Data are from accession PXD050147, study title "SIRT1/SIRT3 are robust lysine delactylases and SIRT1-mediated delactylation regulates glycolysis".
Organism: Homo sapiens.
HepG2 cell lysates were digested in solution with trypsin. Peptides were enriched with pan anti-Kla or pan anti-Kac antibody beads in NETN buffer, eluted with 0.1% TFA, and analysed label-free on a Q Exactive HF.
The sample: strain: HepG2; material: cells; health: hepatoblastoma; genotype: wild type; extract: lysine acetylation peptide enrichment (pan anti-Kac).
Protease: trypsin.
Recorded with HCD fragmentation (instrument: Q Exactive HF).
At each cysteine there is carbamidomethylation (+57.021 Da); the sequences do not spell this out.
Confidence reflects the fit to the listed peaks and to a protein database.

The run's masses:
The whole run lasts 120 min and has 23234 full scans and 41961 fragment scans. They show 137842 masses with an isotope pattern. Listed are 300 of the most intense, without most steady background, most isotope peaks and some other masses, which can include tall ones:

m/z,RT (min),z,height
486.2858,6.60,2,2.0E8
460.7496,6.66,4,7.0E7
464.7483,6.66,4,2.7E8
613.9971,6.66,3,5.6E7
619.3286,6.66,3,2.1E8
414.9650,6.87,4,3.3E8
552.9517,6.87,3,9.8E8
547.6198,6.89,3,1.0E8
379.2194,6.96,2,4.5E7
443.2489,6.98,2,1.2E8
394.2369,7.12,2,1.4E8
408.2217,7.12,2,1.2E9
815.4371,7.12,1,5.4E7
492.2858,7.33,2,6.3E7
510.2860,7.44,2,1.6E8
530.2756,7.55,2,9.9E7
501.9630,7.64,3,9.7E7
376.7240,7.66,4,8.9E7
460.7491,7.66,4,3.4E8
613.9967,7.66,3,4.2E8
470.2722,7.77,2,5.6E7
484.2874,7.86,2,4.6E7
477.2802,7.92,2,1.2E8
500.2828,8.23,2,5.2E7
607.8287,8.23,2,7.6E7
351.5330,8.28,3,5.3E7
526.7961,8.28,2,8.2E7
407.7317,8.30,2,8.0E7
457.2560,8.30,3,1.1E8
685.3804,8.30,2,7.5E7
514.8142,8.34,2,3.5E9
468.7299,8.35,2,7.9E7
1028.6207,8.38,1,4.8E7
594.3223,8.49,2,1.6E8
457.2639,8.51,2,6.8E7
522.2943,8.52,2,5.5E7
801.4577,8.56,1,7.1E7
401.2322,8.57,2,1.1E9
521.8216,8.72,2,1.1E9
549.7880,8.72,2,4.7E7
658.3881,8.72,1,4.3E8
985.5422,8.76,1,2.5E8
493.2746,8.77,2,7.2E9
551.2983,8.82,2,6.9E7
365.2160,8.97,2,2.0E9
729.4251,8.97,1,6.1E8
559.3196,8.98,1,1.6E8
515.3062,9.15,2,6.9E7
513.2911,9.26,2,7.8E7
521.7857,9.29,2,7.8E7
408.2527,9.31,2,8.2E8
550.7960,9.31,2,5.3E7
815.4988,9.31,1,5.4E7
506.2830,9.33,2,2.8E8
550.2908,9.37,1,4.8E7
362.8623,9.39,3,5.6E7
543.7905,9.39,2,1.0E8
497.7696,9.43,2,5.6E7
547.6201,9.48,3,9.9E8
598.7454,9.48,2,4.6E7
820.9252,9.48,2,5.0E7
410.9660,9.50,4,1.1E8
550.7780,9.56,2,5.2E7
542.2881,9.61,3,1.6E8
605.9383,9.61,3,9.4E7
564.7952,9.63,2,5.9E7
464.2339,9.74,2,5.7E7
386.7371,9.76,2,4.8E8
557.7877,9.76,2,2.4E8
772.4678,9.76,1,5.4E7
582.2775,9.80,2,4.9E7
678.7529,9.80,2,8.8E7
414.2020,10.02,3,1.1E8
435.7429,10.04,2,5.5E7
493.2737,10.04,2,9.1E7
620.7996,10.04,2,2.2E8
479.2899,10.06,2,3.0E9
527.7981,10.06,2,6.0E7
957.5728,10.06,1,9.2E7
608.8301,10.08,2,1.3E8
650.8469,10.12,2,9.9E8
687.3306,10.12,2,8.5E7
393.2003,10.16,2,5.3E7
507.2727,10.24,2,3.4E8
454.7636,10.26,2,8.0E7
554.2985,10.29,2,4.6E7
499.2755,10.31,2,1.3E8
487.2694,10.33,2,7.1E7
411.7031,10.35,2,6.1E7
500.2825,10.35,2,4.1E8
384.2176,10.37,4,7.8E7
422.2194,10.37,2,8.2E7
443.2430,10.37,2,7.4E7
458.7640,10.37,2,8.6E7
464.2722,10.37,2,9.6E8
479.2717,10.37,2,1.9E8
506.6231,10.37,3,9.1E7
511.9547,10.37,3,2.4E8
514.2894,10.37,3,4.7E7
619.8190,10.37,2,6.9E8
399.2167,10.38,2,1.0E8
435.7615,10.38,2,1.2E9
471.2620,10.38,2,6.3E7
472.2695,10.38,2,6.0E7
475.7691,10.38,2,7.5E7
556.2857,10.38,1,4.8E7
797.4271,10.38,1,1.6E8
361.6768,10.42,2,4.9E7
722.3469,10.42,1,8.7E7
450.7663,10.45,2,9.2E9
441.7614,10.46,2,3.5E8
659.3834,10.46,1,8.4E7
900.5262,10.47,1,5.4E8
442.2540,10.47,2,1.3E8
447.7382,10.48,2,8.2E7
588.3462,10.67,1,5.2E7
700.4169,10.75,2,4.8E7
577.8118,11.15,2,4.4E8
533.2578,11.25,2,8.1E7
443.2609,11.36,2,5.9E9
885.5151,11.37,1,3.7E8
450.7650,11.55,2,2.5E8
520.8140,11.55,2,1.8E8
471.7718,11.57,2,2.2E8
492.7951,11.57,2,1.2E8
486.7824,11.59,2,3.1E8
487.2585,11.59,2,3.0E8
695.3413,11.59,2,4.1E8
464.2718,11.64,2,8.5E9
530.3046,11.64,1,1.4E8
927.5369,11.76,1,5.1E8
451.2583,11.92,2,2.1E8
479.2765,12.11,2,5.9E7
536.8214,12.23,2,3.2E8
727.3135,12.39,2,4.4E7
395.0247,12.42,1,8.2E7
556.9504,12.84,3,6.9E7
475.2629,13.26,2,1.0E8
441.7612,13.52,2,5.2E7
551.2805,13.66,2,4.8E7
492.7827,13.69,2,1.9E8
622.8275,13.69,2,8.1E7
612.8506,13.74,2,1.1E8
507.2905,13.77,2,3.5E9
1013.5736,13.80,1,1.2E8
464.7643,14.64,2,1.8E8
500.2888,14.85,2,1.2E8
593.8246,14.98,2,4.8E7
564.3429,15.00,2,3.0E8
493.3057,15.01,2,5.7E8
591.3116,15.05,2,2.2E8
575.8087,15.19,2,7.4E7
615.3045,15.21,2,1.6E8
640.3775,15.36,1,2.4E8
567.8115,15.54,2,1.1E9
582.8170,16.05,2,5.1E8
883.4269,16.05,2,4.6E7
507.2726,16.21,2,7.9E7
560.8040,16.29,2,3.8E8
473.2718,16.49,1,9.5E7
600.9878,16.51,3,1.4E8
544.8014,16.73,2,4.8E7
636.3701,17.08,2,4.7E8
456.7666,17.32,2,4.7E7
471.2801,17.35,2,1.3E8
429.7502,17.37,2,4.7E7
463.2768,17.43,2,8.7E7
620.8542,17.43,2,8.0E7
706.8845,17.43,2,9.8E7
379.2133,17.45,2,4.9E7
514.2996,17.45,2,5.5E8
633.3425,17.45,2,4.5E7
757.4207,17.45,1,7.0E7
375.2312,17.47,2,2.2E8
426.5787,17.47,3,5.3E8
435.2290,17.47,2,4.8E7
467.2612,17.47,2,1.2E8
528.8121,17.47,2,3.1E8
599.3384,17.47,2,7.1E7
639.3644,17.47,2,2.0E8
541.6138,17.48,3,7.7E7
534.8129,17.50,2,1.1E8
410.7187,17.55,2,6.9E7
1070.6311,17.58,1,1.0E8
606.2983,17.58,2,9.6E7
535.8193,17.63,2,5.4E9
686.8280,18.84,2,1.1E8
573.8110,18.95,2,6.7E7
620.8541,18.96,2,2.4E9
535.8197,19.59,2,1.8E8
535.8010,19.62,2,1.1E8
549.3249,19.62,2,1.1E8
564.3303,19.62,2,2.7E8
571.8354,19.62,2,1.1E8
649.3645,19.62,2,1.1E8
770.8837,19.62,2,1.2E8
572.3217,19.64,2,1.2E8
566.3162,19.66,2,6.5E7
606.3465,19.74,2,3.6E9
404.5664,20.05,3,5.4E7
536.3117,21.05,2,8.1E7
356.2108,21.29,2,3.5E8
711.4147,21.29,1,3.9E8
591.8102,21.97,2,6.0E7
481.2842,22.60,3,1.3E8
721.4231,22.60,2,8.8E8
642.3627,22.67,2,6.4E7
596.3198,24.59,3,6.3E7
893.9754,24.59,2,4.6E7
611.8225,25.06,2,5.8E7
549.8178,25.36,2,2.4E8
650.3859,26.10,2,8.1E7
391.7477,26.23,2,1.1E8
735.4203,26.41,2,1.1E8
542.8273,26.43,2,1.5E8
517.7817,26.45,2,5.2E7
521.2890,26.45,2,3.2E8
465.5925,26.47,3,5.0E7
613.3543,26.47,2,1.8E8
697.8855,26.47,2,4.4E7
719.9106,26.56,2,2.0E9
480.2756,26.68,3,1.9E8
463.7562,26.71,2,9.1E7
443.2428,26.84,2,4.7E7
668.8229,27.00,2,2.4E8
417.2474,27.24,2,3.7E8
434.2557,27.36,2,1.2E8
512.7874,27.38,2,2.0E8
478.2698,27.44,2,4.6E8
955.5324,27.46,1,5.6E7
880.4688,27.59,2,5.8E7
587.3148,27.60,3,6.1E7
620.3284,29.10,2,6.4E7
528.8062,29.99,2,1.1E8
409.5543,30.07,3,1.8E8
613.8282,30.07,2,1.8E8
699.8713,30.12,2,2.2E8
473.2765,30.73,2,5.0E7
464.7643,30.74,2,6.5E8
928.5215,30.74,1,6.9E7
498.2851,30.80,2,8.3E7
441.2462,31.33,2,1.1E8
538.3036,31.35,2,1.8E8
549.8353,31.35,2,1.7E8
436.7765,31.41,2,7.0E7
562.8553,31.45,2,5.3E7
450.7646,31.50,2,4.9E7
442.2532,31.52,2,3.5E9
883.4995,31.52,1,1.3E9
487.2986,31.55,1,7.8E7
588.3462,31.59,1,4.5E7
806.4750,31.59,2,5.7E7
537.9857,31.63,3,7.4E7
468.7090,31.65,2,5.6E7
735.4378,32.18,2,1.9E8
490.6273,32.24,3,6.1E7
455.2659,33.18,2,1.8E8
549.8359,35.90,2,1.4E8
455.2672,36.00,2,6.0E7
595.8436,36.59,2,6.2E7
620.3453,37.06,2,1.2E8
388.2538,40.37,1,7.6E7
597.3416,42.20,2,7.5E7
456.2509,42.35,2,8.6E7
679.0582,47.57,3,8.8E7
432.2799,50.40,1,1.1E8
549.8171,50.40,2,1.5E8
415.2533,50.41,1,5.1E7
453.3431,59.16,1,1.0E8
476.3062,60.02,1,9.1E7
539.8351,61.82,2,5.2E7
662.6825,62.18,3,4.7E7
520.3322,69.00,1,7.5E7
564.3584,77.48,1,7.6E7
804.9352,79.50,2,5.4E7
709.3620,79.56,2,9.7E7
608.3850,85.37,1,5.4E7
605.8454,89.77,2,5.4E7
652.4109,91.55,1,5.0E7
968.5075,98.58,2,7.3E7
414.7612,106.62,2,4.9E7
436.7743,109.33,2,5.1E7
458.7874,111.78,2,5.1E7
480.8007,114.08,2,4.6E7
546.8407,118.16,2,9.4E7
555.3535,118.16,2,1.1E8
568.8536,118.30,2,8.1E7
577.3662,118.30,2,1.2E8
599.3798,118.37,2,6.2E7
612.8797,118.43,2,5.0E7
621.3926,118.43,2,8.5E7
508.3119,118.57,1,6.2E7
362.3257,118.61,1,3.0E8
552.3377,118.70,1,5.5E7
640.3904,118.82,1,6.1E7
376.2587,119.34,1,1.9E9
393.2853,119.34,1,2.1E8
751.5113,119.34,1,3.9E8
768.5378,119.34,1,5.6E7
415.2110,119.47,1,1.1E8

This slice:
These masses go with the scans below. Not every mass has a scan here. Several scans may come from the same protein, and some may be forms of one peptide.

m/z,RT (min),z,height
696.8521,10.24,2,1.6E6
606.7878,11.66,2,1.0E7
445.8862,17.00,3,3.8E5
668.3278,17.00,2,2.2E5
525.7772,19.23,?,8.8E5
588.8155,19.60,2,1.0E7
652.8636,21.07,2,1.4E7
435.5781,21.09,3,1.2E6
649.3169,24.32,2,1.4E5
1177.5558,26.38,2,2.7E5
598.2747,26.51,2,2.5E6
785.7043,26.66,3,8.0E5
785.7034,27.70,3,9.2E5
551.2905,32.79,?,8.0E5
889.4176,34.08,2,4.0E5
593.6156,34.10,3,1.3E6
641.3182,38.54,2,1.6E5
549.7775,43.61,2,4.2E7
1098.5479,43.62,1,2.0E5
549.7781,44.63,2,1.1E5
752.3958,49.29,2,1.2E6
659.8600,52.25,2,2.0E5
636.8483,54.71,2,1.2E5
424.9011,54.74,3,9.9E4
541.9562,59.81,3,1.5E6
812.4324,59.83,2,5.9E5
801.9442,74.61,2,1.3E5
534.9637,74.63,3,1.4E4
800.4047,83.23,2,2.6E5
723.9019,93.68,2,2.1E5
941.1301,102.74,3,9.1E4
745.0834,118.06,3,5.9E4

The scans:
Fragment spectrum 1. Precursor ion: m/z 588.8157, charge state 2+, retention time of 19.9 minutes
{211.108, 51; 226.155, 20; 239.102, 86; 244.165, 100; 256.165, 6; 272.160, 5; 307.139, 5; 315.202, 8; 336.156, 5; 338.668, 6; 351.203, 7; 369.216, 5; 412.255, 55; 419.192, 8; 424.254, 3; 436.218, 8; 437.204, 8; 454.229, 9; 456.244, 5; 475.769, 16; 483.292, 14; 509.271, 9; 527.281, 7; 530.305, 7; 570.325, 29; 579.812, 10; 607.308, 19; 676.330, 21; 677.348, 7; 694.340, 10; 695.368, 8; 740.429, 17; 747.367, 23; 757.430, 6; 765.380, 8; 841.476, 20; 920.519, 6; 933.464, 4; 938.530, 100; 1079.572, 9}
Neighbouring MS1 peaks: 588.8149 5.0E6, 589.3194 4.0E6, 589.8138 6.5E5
Peaks accounted for: 226.155 = y2-H2O+; 244.165 = y2+; 315.202 = y3+; 338.668 = b6-H2O++; 412.255 = y4+; 419.192 = b4-H2O+; 437.204 = b4+; 483.292 = y5+; 570.325 = y6+; 579.812 = p-H2O++; 607.308 = b5+; 676.330 = b6-H2O+; 694.340 = b6+; 740.429 = y7+; 747.367 = b7-H2O+; 765.380 = b7+; 933.464 = b9+
Interpretation: (ac)-PEPAK(ac)SAPAPK
Confidence in the match: 0.99
Protein: Histone H2B type 1-J (H2BC11, P06899) (or a close relative)

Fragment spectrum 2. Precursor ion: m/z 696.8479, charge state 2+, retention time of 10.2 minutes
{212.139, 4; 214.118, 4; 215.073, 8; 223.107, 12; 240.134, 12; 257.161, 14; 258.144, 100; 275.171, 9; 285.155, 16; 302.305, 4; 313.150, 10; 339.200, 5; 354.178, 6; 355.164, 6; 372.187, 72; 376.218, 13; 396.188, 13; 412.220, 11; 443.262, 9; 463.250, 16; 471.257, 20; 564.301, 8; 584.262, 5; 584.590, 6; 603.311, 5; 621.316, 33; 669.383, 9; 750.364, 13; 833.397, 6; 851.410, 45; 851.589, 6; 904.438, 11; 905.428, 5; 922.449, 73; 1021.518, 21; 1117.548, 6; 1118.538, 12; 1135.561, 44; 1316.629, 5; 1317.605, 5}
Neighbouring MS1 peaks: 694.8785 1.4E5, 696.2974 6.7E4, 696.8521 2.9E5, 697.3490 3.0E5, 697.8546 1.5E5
Peaks accounted for: 214.118 = int(NV); 240.134 = b2-H2O+; 257.161 = y2-H2O+; 258.144 = b2+; 275.171 = y2+; 285.155 = int(K(ac)N); 354.178 = b3-H2O+; 355.164 = b3-NH3+; 372.187 = b3+; 376.218 = y3+; 443.262 = a4+; 463.250 = y4+; 471.257 = b4+; 564.301 = y5+; 603.311 = y6-H2O+; 621.316 = y6+; 750.364 = y7+; 833.397 = y8-H2O+; 851.410 = y8+; 904.438 = y9-H2O+; 905.428 = y9-NH3+; 922.449 = y9+; 1021.518 = y10+; 1117.548 = y11-H2O+; 1118.538 = b11+; 1135.561 = y11+
Interpretation: SK(ac)NVATEGTSTQK
Confidence in the match: 0.75
Not ruled out: (ac)-SKNVATEGTSTQK (prob. 0.15)
Positional isomers that this scan does not fully resolve.
Protein: ATP-dependent RNA helicase DDX24 (DDX24, Q9GZR7)

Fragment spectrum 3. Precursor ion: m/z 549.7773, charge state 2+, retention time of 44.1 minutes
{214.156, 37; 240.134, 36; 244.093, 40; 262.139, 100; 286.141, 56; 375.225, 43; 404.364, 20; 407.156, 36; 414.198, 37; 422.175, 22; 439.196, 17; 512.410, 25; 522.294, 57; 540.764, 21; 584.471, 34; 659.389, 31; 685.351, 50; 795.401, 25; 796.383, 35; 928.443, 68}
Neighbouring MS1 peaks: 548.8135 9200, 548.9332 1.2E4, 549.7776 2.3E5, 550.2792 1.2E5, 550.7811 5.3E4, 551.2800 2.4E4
Peaks accounted for: 244.093 = int(DQ); 262.139 = y2+; 286.141 = b2+; 375.225 = y3+; 407.156 = int(DQY); 414.198 = b3+; 439.196 = int(QYF); 522.294 = y4+; 540.764 = p-H2O++; 685.351 = y5+; 795.401 = y6-H2O+; 796.383 = y6-NH3+; 928.443 = y7+
Interpretation: K(ac)DQYFLDK
Confidence in the match: 0.99
Protein: Structural maintenance of chromosomes protein 3 (SMC3, Q9UQE7)

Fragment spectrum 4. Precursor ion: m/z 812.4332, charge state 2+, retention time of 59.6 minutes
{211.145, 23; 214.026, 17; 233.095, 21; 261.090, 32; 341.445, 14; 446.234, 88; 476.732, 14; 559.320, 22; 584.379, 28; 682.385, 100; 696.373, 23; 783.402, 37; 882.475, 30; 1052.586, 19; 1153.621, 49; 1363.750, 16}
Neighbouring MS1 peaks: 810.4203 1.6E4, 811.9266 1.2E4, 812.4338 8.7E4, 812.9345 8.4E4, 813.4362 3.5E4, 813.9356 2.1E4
Peaks accounted for: 211.145 = int(PI); 233.095 = a2+; 261.090 = b2+; 446.234 = y4+; 559.320 = y5+; 682.385 = y12++; 696.373 = y6+; 783.402 = y7+; 882.475 = y8+; 1052.586 = y9+; 1153.621 = y10+; 1363.750 = y12+
Interpretation: MEPITK(ac)VSHIPSSR
Confidence in the match: 0.99
Protein: Protein Jade-1 (JADE1, Q6IE81)

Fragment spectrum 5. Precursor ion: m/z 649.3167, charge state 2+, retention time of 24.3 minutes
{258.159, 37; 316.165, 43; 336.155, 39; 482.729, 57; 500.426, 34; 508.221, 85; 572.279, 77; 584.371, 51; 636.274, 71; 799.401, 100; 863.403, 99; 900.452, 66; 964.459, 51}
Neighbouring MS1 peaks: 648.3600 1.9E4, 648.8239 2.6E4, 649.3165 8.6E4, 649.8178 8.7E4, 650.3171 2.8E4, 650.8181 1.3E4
Peaks accounted for: 316.165 = b3-H2O+; 336.155 = int(SFT); 482.729 = y8++; 508.221 = y4+; 572.279 = y5-CH4SO+; 636.274 = y5+; 799.401 = y7-CH4SO+; 863.403 = y7+; 900.452 = y8-CH4SO+; 964.459 = y8+
Interpretation: VSFTGK(ac)QGEM(ox)R
Confidence in the match: 0.90
Protein: Structural maintenance of chromosomes protein 3 (SMC3, Q9UQE7)

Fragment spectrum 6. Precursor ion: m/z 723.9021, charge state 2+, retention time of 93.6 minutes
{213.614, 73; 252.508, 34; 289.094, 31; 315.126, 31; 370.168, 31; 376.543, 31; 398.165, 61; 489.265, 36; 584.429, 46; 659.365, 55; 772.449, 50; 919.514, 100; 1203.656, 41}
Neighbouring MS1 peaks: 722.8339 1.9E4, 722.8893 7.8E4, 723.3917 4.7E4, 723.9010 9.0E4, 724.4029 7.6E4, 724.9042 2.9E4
Peaks accounted for: 398.165 = b5-NH3+; 489.265 = y4+; 659.365 = y5+; 772.449 = y6+; 919.514 = y7+; 1203.656 = y10+
Interpretation: SGVGNIFIK(ac)NLDK
Confidence in the match: 0.90
Protein: Polyadenylate-binding protein 1 (PABPC1, P11940) (or a close relative)

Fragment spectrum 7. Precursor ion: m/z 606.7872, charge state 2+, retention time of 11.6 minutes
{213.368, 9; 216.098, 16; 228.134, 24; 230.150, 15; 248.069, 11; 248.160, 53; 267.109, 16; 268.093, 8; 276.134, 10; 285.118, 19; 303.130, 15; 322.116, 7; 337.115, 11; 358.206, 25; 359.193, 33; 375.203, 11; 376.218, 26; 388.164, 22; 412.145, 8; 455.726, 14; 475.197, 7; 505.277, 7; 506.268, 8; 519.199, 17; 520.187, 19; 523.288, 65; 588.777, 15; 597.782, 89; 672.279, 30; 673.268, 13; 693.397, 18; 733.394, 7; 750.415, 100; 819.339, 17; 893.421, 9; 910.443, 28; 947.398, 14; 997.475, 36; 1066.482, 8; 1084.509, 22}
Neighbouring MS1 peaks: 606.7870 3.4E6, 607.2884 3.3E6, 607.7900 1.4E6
Peaks accounted for: 216.098 = b2+; 228.134 = int(GK(ac)); 230.150 = y2-H2O+; 248.069 = int(SC); 248.160 = y2+; 276.134 = int(FQ); 285.118 = b3-H2O+; 303.130 = b3+; 358.206 = y3-H2O+; 359.193 = y3-NH3+; 375.203 = int(GK(ac)F); 376.218 = y3+; 388.164 = int(CGK(ac)); 455.726 = y7++; 475.197 = int(SCGK(ac)); 505.277 = y4-H2O+; 520.187 = b5+; 523.288 = y4+; 597.782 = p-H2O++; 672.279 = b6-H2O+; 673.268 = b6-NH3+; 693.397 = y5+; 733.394 = y6-NH3+; 750.415 = y6+; 819.339 = b7-H2O+; 893.421 = y7-NH3+; 910.443 = y7+; 947.398 = b8-H2O+; 997.475 = y8+; 1084.509 = y9+
Interpretation: QSSCGK(ac)FQTK
Confidence in the match: 0.99
Protein: ATP-dependent RNA helicase DDX24 (DDX24, Q9GZR7)

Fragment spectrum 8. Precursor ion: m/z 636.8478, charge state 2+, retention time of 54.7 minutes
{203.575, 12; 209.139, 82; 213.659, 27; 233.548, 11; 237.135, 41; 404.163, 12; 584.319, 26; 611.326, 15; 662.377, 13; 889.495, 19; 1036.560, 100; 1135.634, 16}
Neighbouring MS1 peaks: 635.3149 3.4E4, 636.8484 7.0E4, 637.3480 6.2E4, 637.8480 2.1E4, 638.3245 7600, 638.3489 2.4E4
Peaks accounted for: 209.139 = a2+; 237.135 = b2+; 611.326 = b5+; 662.377 = y5+; 889.495 = y7+; 1036.560 = y8+; 1135.634 = y9+
Interpretation: HVFGK(ac)TLICR
Confidence in the match: 0.90
Protein: Structural maintenance of chromosomes protein 3 (SMC3, Q9UQE7)

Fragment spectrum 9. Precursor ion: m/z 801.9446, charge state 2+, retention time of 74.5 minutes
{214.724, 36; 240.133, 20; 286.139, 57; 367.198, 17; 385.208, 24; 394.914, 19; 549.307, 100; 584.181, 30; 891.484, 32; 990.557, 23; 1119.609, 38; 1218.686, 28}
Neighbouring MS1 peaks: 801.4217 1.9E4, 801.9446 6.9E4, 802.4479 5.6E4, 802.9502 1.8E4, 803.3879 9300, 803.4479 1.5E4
Peaks accounted for: 240.133 = int(PAA); 286.139 = b3+; 367.198 = b4-H2O+; 385.208 = b4+; 549.307 = y5+; 891.484 = y8+; 990.557 = y9+; 1119.609 = y10+; 1218.686 = y11+
Interpretation: EGVVVEVATK(ac)PAAYK
Confidence in the match: 0.90
Protein: Protein capicua homolog (CIC, Q96RK0)

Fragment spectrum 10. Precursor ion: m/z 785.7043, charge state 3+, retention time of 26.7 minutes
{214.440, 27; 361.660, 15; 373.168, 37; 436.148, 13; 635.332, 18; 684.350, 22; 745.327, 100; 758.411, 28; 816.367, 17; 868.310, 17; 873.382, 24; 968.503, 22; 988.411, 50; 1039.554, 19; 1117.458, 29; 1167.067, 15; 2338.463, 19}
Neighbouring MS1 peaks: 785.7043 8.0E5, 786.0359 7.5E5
Peaks accounted for: 373.168 = y6++; 684.350 = b6+; 745.327 = y6+; 816.367 = y7+; 873.382 = y8+; 968.503 = b9+; 988.411 = y9+; 1117.458 = y10+
Interpretation: KPEESLGK(ac)GAAQEN(deam)GAPECSPR
Confidence in the match: 0.90
Protein: Protein Jade-1 (JADE1, Q6IE81)

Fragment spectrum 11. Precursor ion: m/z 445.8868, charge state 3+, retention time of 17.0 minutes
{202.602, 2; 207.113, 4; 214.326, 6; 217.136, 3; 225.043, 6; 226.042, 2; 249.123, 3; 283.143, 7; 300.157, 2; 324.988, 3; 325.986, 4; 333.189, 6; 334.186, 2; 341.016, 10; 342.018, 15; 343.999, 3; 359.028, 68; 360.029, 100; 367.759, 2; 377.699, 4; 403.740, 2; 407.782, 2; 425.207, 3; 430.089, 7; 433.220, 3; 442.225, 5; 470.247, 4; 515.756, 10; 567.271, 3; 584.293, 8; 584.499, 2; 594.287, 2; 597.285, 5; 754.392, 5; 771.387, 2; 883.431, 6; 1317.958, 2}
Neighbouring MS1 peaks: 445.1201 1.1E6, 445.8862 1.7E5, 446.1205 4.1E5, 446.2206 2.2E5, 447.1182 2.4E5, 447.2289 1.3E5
Peaks accounted for: 333.189 = y3+; 377.699 = y6++; 433.220 = y7-H2O++; 442.225 = y7++; 470.247 = y4+; 515.756 = y8++; 567.271 = y5-NH3+; 584.293 = y5+; 597.285 = y9++; 754.392 = y6+; 883.431 = y7+
Interpretation: AAYFEK(ac)NHGTR
Confidence in the match: 0.99
Protein: Pre-mRNA-processing factor 6 (PRPF6, O94906)

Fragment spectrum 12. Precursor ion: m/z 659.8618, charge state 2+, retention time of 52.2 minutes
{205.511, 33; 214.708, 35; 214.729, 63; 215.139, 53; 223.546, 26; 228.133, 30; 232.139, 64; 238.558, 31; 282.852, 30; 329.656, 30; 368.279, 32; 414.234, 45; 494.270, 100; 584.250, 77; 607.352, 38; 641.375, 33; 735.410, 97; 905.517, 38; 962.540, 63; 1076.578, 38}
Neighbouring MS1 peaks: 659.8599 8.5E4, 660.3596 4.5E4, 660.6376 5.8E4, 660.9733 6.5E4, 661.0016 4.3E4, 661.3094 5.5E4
Peaks accounted for: 215.139 = a2+; 228.133 = int(LN); 232.139 = y2+; 494.270 = y4+; 607.352 = y5+; 735.410 = y6+; 905.517 = y7+; 962.540 = y8+; 1076.578 = y9+
Interpretation: ELNGK(ac)QIYVGR
Confidence in the match: 0.99
Protein: Polyadenylate-binding protein 1 (PABPC1, P11940) (or a close relative)

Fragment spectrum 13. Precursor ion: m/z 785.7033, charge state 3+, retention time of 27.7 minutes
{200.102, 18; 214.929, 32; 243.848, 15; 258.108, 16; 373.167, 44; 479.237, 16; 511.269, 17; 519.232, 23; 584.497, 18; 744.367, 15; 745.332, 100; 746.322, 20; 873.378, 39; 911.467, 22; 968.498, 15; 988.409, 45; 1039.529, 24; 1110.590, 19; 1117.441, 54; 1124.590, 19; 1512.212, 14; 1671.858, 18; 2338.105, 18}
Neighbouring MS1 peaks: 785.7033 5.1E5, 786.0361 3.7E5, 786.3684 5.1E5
Same precursor as scan 10. A modification may sit on another residue here, which would move the fragments between the two sites. The peaks in common include scan 10's b9+, y6+, y6++, y8+, y9+ and y10+.
Peaks accounted for: 200.102 = int(AQ); 258.108 = int(QE); 373.167 = y6++; 511.269 = b10-H2O++; 519.232 = y4+; 745.332 = y6+; 873.378 = y8+; 911.467 = b8+; 968.498 = b9+; 988.409 = y9+; 1039.529 = b10+; 1110.590 = b11+; 1117.441 = y10+
Interpretation: K(ac)PEESLGKGAAQEN(deam)GAPECSPR
Confidence in the match: 0.90
Protein: Protein Jade-1 (JADE1, Q6IE81)

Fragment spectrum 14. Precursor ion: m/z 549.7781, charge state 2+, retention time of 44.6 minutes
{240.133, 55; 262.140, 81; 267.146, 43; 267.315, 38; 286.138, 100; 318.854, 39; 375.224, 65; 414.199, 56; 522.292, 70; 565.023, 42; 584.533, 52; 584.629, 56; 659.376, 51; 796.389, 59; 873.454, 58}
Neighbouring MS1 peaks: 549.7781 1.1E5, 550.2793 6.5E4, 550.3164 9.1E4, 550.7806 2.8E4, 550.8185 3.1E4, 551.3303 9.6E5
Same precursor as scan 3. The peaks in common include that scan's b2+, b3+, y2+, y3+ and y4+.
Peaks accounted for: 262.140 = y2+; 286.138 = b2+; 375.224 = y3+; 414.199 = b3+; 522.292 = y4+; 796.389 = y6-NH3+
Interpretation: K(ac)DQYFLDK
Confidence in the match: 0.99
Protein: Structural maintenance of chromosomes protein 3 (SMC3, Q9UQE7)

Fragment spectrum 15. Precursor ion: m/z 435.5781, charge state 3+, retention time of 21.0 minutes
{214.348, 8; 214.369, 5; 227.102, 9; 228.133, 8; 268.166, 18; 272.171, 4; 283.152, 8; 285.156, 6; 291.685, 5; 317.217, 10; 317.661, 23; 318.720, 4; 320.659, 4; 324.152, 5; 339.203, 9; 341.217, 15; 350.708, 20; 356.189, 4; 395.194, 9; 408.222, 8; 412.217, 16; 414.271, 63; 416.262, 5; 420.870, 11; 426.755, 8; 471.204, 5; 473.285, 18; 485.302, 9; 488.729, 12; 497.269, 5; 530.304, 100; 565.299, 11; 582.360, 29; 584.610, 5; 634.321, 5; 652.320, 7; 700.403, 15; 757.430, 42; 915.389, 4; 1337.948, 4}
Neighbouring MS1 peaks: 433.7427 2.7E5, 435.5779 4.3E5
Peaks accounted for: 227.102 = b2+; 283.152 = b5++; 291.685 = y5++; 317.217 = y2+; 317.661 = b6-H2O++; 324.152 = b3+; 339.203 = int(PAK(ac)); 395.194 = b4+; 414.271 = y3+; 485.302 = y4+; 497.269 = int(PAK(ac)SA); 565.299 = b5+; 582.360 = y5+; 634.321 = b6-H2O+; 652.320 = b6+
Interpretation: PEPAK(ac)SAPAPK(ac)K
Confidence in the match: 0.95
Protein: Histone H2B type 1-J (H2BC11, P06899) (or a close relative)

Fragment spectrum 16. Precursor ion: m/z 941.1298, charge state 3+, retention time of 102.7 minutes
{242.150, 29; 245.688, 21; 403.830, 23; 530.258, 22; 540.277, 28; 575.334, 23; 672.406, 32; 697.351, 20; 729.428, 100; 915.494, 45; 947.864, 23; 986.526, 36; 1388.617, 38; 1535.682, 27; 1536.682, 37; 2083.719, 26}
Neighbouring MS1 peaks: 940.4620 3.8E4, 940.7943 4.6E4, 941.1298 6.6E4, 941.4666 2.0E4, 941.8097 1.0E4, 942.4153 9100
Peaks accounted for: 242.150 = b2+; 540.277 = b6-H2O+; 672.406 = y6+; 729.428 = y7+; 915.494 = y9+; 986.526 = y10+; 1388.617 = y14+; 1535.682 = y15+; 1536.682 = y15+ M+1
Interpretation: AK(ac)TGGTVSDQALLFGDDDAGEGPSSLIR picked at isotope +2
Confidence in the match: 0.90
Protein: ATP-dependent RNA helicase DDX24 (DDX24, Q9GZR7)

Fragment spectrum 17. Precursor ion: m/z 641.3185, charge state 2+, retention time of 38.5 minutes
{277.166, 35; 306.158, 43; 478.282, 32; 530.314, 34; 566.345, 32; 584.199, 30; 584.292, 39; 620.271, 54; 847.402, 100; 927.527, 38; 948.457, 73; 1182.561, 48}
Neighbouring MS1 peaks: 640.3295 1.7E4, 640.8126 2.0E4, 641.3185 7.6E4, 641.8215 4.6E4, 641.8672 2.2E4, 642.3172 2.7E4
Relative to scan 5, this peptide measures about 16.00 Da lighter. Shifted by that mass: scan 5's y5+ to 620.271, y7+ to 847.402, y8+ to 948.457.
Peaks accounted for: 306.158 = y2+; 620.271 = y5+; 847.402 = y7+; 948.457 = y8+; 1182.561 = y10+
Interpretation: VSFTGK(ac)QGEMR
Confidence in the match: 0.99
Protein: Structural maintenance of chromosomes protein 3 (SMC3, Q9UQE7)

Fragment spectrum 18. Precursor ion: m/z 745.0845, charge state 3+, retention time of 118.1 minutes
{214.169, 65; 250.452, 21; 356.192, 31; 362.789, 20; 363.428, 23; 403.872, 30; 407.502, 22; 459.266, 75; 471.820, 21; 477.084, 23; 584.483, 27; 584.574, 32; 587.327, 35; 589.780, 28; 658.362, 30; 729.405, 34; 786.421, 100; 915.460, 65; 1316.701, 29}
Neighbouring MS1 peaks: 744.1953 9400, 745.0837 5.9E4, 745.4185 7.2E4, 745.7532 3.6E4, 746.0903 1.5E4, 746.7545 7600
Peaks accounted for: 356.192 = b4+; 459.266 = y4+; 587.327 = y5+; 658.362 = y6+; 729.405 = y7+; 786.421 = y8+; 915.460 = y9+
Interpretation: GANIQLLDLPGIIEGAAQGK(ac)GR
Confidence in the match: 0.90
Protein: Developmentally-regulated GTP-binding protein 2 (DRG2, P55039)

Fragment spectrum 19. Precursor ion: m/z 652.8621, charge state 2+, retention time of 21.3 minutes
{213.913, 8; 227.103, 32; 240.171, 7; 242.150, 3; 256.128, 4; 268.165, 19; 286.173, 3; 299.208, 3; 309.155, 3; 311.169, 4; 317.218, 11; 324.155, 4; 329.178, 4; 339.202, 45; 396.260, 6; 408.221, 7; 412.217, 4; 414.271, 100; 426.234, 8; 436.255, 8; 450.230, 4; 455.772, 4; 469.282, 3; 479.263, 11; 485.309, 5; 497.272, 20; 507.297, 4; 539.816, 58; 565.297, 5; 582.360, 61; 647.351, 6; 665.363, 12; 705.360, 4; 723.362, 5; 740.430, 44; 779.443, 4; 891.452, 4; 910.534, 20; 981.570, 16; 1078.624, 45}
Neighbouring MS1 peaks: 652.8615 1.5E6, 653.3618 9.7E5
Same neutral mass as scan 15, at another charge and at about the same time. The peaks in common include that scan's b2+, b3+, b5+, y2+, y3+, y4+ and y5+.
Peaks accounted for: 227.103 = b2+; 240.171 = int(PK(ac)-CO); 242.150 = int(AK(ac)); 256.128 = int(SAP); 268.165 = int(PK(ac)); 299.208 = y2-H2O+; 317.218 = y2+; 324.155 = b3+; 339.202 = int(PAK(ac)); 396.260 = y3-H2O+; 414.271 = y3+; 426.234 = int(PAK(ac)S); 436.255 = int(PAPK(ac)); 455.772 = y8++; 485.309 = y4+; 497.272 = int(PAK(ac)SA); 539.816 = y10++; 565.297 = b5+; 582.360 = y5+; 705.360 = b7-H2O+; 723.362 = b7+; 740.430 = y7+; 891.452 = b9+; 910.534 = y8+; 981.570 = y9+; 1078.624 = y10+
Interpretation: PEPAK(ac)SAPAPK(ac)K
Confidence in the match: 0.85
Not ruled out: PEPAK(ac)SAPAPKK(ac) (prob. 0.10)
Positional isomers that this scan does not fully resolve.
Protein: Histone H2B type 1-J (H2BC11, P06899) (or a close relative)

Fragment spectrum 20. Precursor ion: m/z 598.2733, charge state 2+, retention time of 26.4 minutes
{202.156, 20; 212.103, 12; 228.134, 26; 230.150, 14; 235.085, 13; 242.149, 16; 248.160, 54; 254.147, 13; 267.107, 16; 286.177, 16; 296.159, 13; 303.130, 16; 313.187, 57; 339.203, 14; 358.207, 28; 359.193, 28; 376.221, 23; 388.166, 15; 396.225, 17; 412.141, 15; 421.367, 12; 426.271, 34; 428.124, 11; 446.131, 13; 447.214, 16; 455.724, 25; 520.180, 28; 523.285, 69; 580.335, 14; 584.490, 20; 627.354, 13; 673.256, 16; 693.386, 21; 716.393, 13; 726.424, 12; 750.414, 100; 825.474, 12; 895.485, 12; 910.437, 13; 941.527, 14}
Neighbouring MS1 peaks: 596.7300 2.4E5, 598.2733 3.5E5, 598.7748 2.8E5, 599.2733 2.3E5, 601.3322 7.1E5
Against scan 7, this peptide measures about 17.03 Da lighter. Shared peaks include that scan's y2+, y3+, y4+, y5+, y6+, y7+ and y7++.
Peaks accounted for: 228.134 = int(GK(ac)); 230.150 = y2-H2O+; 248.160 = y2+; 358.207 = y3-H2O+; 359.193 = y3-NH3+; 376.221 = y3+; 388.166 = int(CGK(ac)); 428.124 = b4-H2O+; 446.131 = b4+; 447.214 = y7-NH3++; 455.724 = y7++; 523.285 = y4+; 673.256 = b6+; 693.386 = y5+; 750.414 = y6+; 910.437 = y7+
Interpretation: (pyro)-QSSCGK(ac)FQTK
Confidence in the match: 0.99
Protein: ATP-dependent RNA helicase DDX24 (DDX24, Q9GZR7)

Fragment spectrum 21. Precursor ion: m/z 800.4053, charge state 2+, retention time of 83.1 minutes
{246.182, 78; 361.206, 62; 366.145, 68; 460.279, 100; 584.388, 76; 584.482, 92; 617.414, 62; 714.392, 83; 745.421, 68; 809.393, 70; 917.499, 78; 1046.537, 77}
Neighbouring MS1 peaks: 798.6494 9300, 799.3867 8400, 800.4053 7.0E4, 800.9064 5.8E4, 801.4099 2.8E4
Peaks accounted for: 246.182 = y2+; 361.206 = y3+; 366.145 = b5-H2O+; 460.279 = y4+; 714.392 = y13++; 745.421 = y6+; 917.499 = y8+; 1046.537 = y9+
Interpretation: DGPGGK(ac)EATWVVDVK
Confidence in the match: 0.98
Protein: Sterol carrier protein 2 (SCP2, P22307)

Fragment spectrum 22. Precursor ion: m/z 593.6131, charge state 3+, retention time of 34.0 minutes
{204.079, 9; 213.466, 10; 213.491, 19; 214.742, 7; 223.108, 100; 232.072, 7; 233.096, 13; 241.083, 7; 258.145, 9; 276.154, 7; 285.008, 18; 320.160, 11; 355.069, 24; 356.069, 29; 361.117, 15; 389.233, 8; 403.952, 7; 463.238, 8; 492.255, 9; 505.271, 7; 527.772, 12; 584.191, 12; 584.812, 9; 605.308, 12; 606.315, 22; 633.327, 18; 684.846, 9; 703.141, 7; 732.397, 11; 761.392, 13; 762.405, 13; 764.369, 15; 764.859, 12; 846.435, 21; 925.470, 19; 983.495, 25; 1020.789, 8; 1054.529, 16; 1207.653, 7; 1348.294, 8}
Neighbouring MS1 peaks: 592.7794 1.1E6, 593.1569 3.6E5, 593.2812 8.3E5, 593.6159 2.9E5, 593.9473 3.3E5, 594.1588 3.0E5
Peaks accounted for: 204.079 = int(CA-CO); 223.108 = a2+; 232.072 = int(CA); 233.096 = b2-H2O+; 258.145 = int(SK(ac)); 361.117 = int(CAE); 492.255 = y8++; 527.772 = y9++; 633.327 = y5+; 732.397 = y6+; 764.369 = y13++; 846.435 = y7+; 983.495 = y8+; 1054.529 = y9+
Interpretation: SYCAEIAHNVSSK(ac)NR picked at isotope +1
Confidence in the match: 0.90
Protein: Large ribosomal subunit protein eL32 (RPL32, P62910)

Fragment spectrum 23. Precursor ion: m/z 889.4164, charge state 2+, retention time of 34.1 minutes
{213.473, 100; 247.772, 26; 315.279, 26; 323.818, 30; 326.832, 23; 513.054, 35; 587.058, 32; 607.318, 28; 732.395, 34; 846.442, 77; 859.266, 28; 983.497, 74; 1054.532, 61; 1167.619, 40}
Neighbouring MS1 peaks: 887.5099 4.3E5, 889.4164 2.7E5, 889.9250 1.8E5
Peaks accounted for: 732.395 = y6+; 846.442 = y7+; 983.497 = y8+; 1054.532 = y9+; 1167.619 = y10+
Interpretation: SYCAEIAHNVSSK(ac)NR
Confidence in the match: 0.90
Protein: Large ribosomal subunit protein eL32 (RPL32, P62910)

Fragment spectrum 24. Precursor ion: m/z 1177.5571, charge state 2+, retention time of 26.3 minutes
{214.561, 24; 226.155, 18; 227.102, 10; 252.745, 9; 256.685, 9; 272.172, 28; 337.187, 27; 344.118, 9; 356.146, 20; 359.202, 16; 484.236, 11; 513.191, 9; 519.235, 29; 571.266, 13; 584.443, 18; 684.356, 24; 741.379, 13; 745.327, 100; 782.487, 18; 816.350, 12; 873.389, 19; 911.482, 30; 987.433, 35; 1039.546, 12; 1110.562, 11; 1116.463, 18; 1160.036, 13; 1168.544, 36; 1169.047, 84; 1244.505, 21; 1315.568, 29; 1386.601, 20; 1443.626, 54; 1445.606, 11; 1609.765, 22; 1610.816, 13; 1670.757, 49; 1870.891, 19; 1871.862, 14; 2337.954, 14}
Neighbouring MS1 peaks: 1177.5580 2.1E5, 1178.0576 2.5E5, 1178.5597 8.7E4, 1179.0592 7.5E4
Against scan 13, this peptide measures about 0.99 Da lighter. The peaks in common include scan 13's b8+, b10+, y4+, y6+ and y8+. Moved by the same mass: that scan's y9+ to 987.433, y10+ to 1116.463.
Peaks accounted for: 226.155 = b2+; 227.102 = int(PE); 272.172 = y2+; 337.187 = b3-H2O+; 356.146 = int(PEE); 359.202 = y3+; 484.236 = b4+; 519.235 = y4+; 571.266 = b5+; 684.356 = b6+; 741.379 = b7+; 745.327 = y6+; 873.389 = y8+; 911.482 = b8+; 987.433 = y9+; 1039.546 = b10+; 1110.562 = b11+; 1116.463 = y10+; 1168.544 = p-H2O++; 1169.047 = p-NH3++; 1315.568 = y12+; 1386.601 = y13+; 1443.626 = y14+; 1609.765 = b16+; 1670.757 = y16+; 1870.891 = y18+
Interpretation: KPEESLGK(ac)GAAQENGAPECSPR
Confidence in the match: 0.99
Protein: Protein Jade-1 (JADE1, Q6IE81)

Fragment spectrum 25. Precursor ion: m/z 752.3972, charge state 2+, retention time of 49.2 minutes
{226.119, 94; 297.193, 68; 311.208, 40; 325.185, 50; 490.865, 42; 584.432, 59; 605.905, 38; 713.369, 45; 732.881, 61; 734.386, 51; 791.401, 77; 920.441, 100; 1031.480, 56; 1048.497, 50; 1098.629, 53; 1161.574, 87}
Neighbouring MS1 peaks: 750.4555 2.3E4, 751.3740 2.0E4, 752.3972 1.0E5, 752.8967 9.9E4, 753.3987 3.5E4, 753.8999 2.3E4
Peaks accounted for: 226.119 = b3-H2O+; 325.185 = b4-H2O+; 713.369 = b7+; 734.386 = y6+; 791.401 = y7+; 920.441 = y8+; 1031.480 = y9-NH3+; 1048.497 = y9+; 1161.574 = y10+
Interpretation: VGSVLQEGCGK(ac)ISK
Confidence in the match: 0.85
Not ruled out: another sequence or form (prob. 0.15)
Protein: Succinate dehydrogenase [ubiquinone] flavoprotein subunit, mitochondrial (SDHA, P31040)

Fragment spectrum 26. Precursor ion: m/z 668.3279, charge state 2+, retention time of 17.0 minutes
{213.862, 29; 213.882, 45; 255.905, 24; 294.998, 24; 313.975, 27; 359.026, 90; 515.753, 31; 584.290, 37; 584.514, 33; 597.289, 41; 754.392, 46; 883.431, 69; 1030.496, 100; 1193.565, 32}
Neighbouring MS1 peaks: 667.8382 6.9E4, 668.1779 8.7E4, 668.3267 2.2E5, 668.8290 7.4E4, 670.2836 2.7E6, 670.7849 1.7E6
The same neutral mass as scan 11, at another charge and at about the same time. The peaks in common include that scan's y5+, y6+, y7+, y8++ and y9++.
Peaks accounted for: 515.753 = y8++; 584.290 = y5+; 597.289 = y9++; 754.392 = y6+; 883.431 = y7+; 1030.496 = y8+; 1193.565 = y9+
Interpretation: AAYFEK(ac)NHGTR
Confidence in the match: 0.99
Protein: Pre-mRNA-processing factor 6 (PRPF6, O94906)

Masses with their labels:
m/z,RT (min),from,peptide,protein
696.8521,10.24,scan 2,SK(ac)NVATEGTSTQK (site uncertain),DDX24
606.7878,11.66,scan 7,QSSCGK(ac)FQTK,DDX24
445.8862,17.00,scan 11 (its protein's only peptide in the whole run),AAYFEK(ac)NHGTR,PRPF6 (rests on one peptide)
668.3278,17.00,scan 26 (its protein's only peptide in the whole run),AAYFEK(ac)NHGTR,PRPF6 (rests on one peptide)
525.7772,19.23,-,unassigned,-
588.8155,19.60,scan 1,(ac)-PEPAK(ac)SAPAPK,H2BC11 (or a close relative)
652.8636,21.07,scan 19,PEPAK(ac)SAPAPK(ac)K (site uncertain),H2BC11 (or a close relative)
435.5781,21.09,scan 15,PEPAK(ac)SAPAPK(ac)K,H2BC11 (or a close relative)
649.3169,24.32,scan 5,VSFTGK(ac)QGEM(ox)R,SMC3
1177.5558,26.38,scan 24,KPEESLGK(ac)GAAQENGAPECSPR,JADE1
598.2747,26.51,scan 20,(pyro)-QSSCGK(ac)FQTK,DDX24
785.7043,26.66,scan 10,KPEESLGK(ac)GAAQEN(deam)GAPECSPR,JADE1
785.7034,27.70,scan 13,K(ac)PEESLGKGAAQEN(deam)GAPECSPR,JADE1
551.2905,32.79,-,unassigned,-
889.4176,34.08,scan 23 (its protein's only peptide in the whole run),SYCAEIAHNVSSK(ac)NR,RPL32 (rests on one peptide)
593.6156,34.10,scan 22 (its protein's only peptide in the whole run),SYCAEIAHNVSSK(ac)NR picked at isotope +1,RPL32 (rests on one peptide)
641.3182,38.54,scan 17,VSFTGK(ac)QGEMR,SMC3
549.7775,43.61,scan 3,K(ac)DQYFLDK,SMC3
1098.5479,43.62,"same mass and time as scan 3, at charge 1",K(ac)DQYFLDK,SMC3
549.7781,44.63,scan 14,K(ac)DQYFLDK,SMC3
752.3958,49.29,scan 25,VGSVLQEGCGK(ac)ISK,SDHA
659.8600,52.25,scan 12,ELNGK(ac)QIYVGR,PABPC1 (or a close relative)
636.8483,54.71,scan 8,HVFGK(ac)TLICR,SMC3
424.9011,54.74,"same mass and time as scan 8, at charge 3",HVFGK(ac)TLICR,SMC3
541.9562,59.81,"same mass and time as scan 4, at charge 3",MEPITK(ac)VSHIPSSR,JADE1
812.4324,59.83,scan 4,MEPITK(ac)VSHIPSSR,JADE1
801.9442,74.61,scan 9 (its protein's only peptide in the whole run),EGVVVEVATK(ac)PAAYK,CIC (rests on one peptide)
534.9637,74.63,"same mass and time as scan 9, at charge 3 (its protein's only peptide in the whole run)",EGVVVEVATK(ac)PAAYK,CIC (rests on one peptide)
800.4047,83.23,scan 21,DGPGGK(ac)EATWVVDVK,SCP2
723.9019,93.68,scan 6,SGVGNIFIK(ac)NLDK,PABPC1 (or a close relative)
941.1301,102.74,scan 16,AK(ac)TGGTVSDQALLFGDDDAGEGPSSLIR picked at isotope +2,DDX24
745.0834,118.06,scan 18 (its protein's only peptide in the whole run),GANIQLLDLPGIIEGAAQGK(ac)GR,DRG2 (rests on one peptide)

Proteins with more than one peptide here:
- Scans 1, 15 and 19: 2 peptides of Histone H2B type 1-J (H2BC11, P06899). These scans cover residues 2-13 of its 126 residues. Each could also come from a close relative.
- Scans 2, 7, 16 and 20: 3 peptides of ATP-dependent RNA helicase DDX24 (DDX24, Q9GZR7). These scans cover residues 12-21, 104-116 and 319-346 of its 859 residues.
- Scans 3, 5, 8, 14 and 17: 3 peptides of Structural maintenance of chromosomes protein 3 (SMC3, Q9UQE7). These scans cover residues 106-113, 625-634 and 1100-1110 of its 1217 residues.
- Scans 4, 10, 13 and 24: 2 peptides of Protein Jade-1 (JADE1, Q6IE81). These scans cover residues 297-310 and 373-394 of its 842 residues.
- Scans 6 and 12: 2 peptides of Polyadenylate-binding protein 1 (PABPC1, P11940). These scans cover residues 96-108 and 255-265 of its 636 residues. Each could also come from a close relative.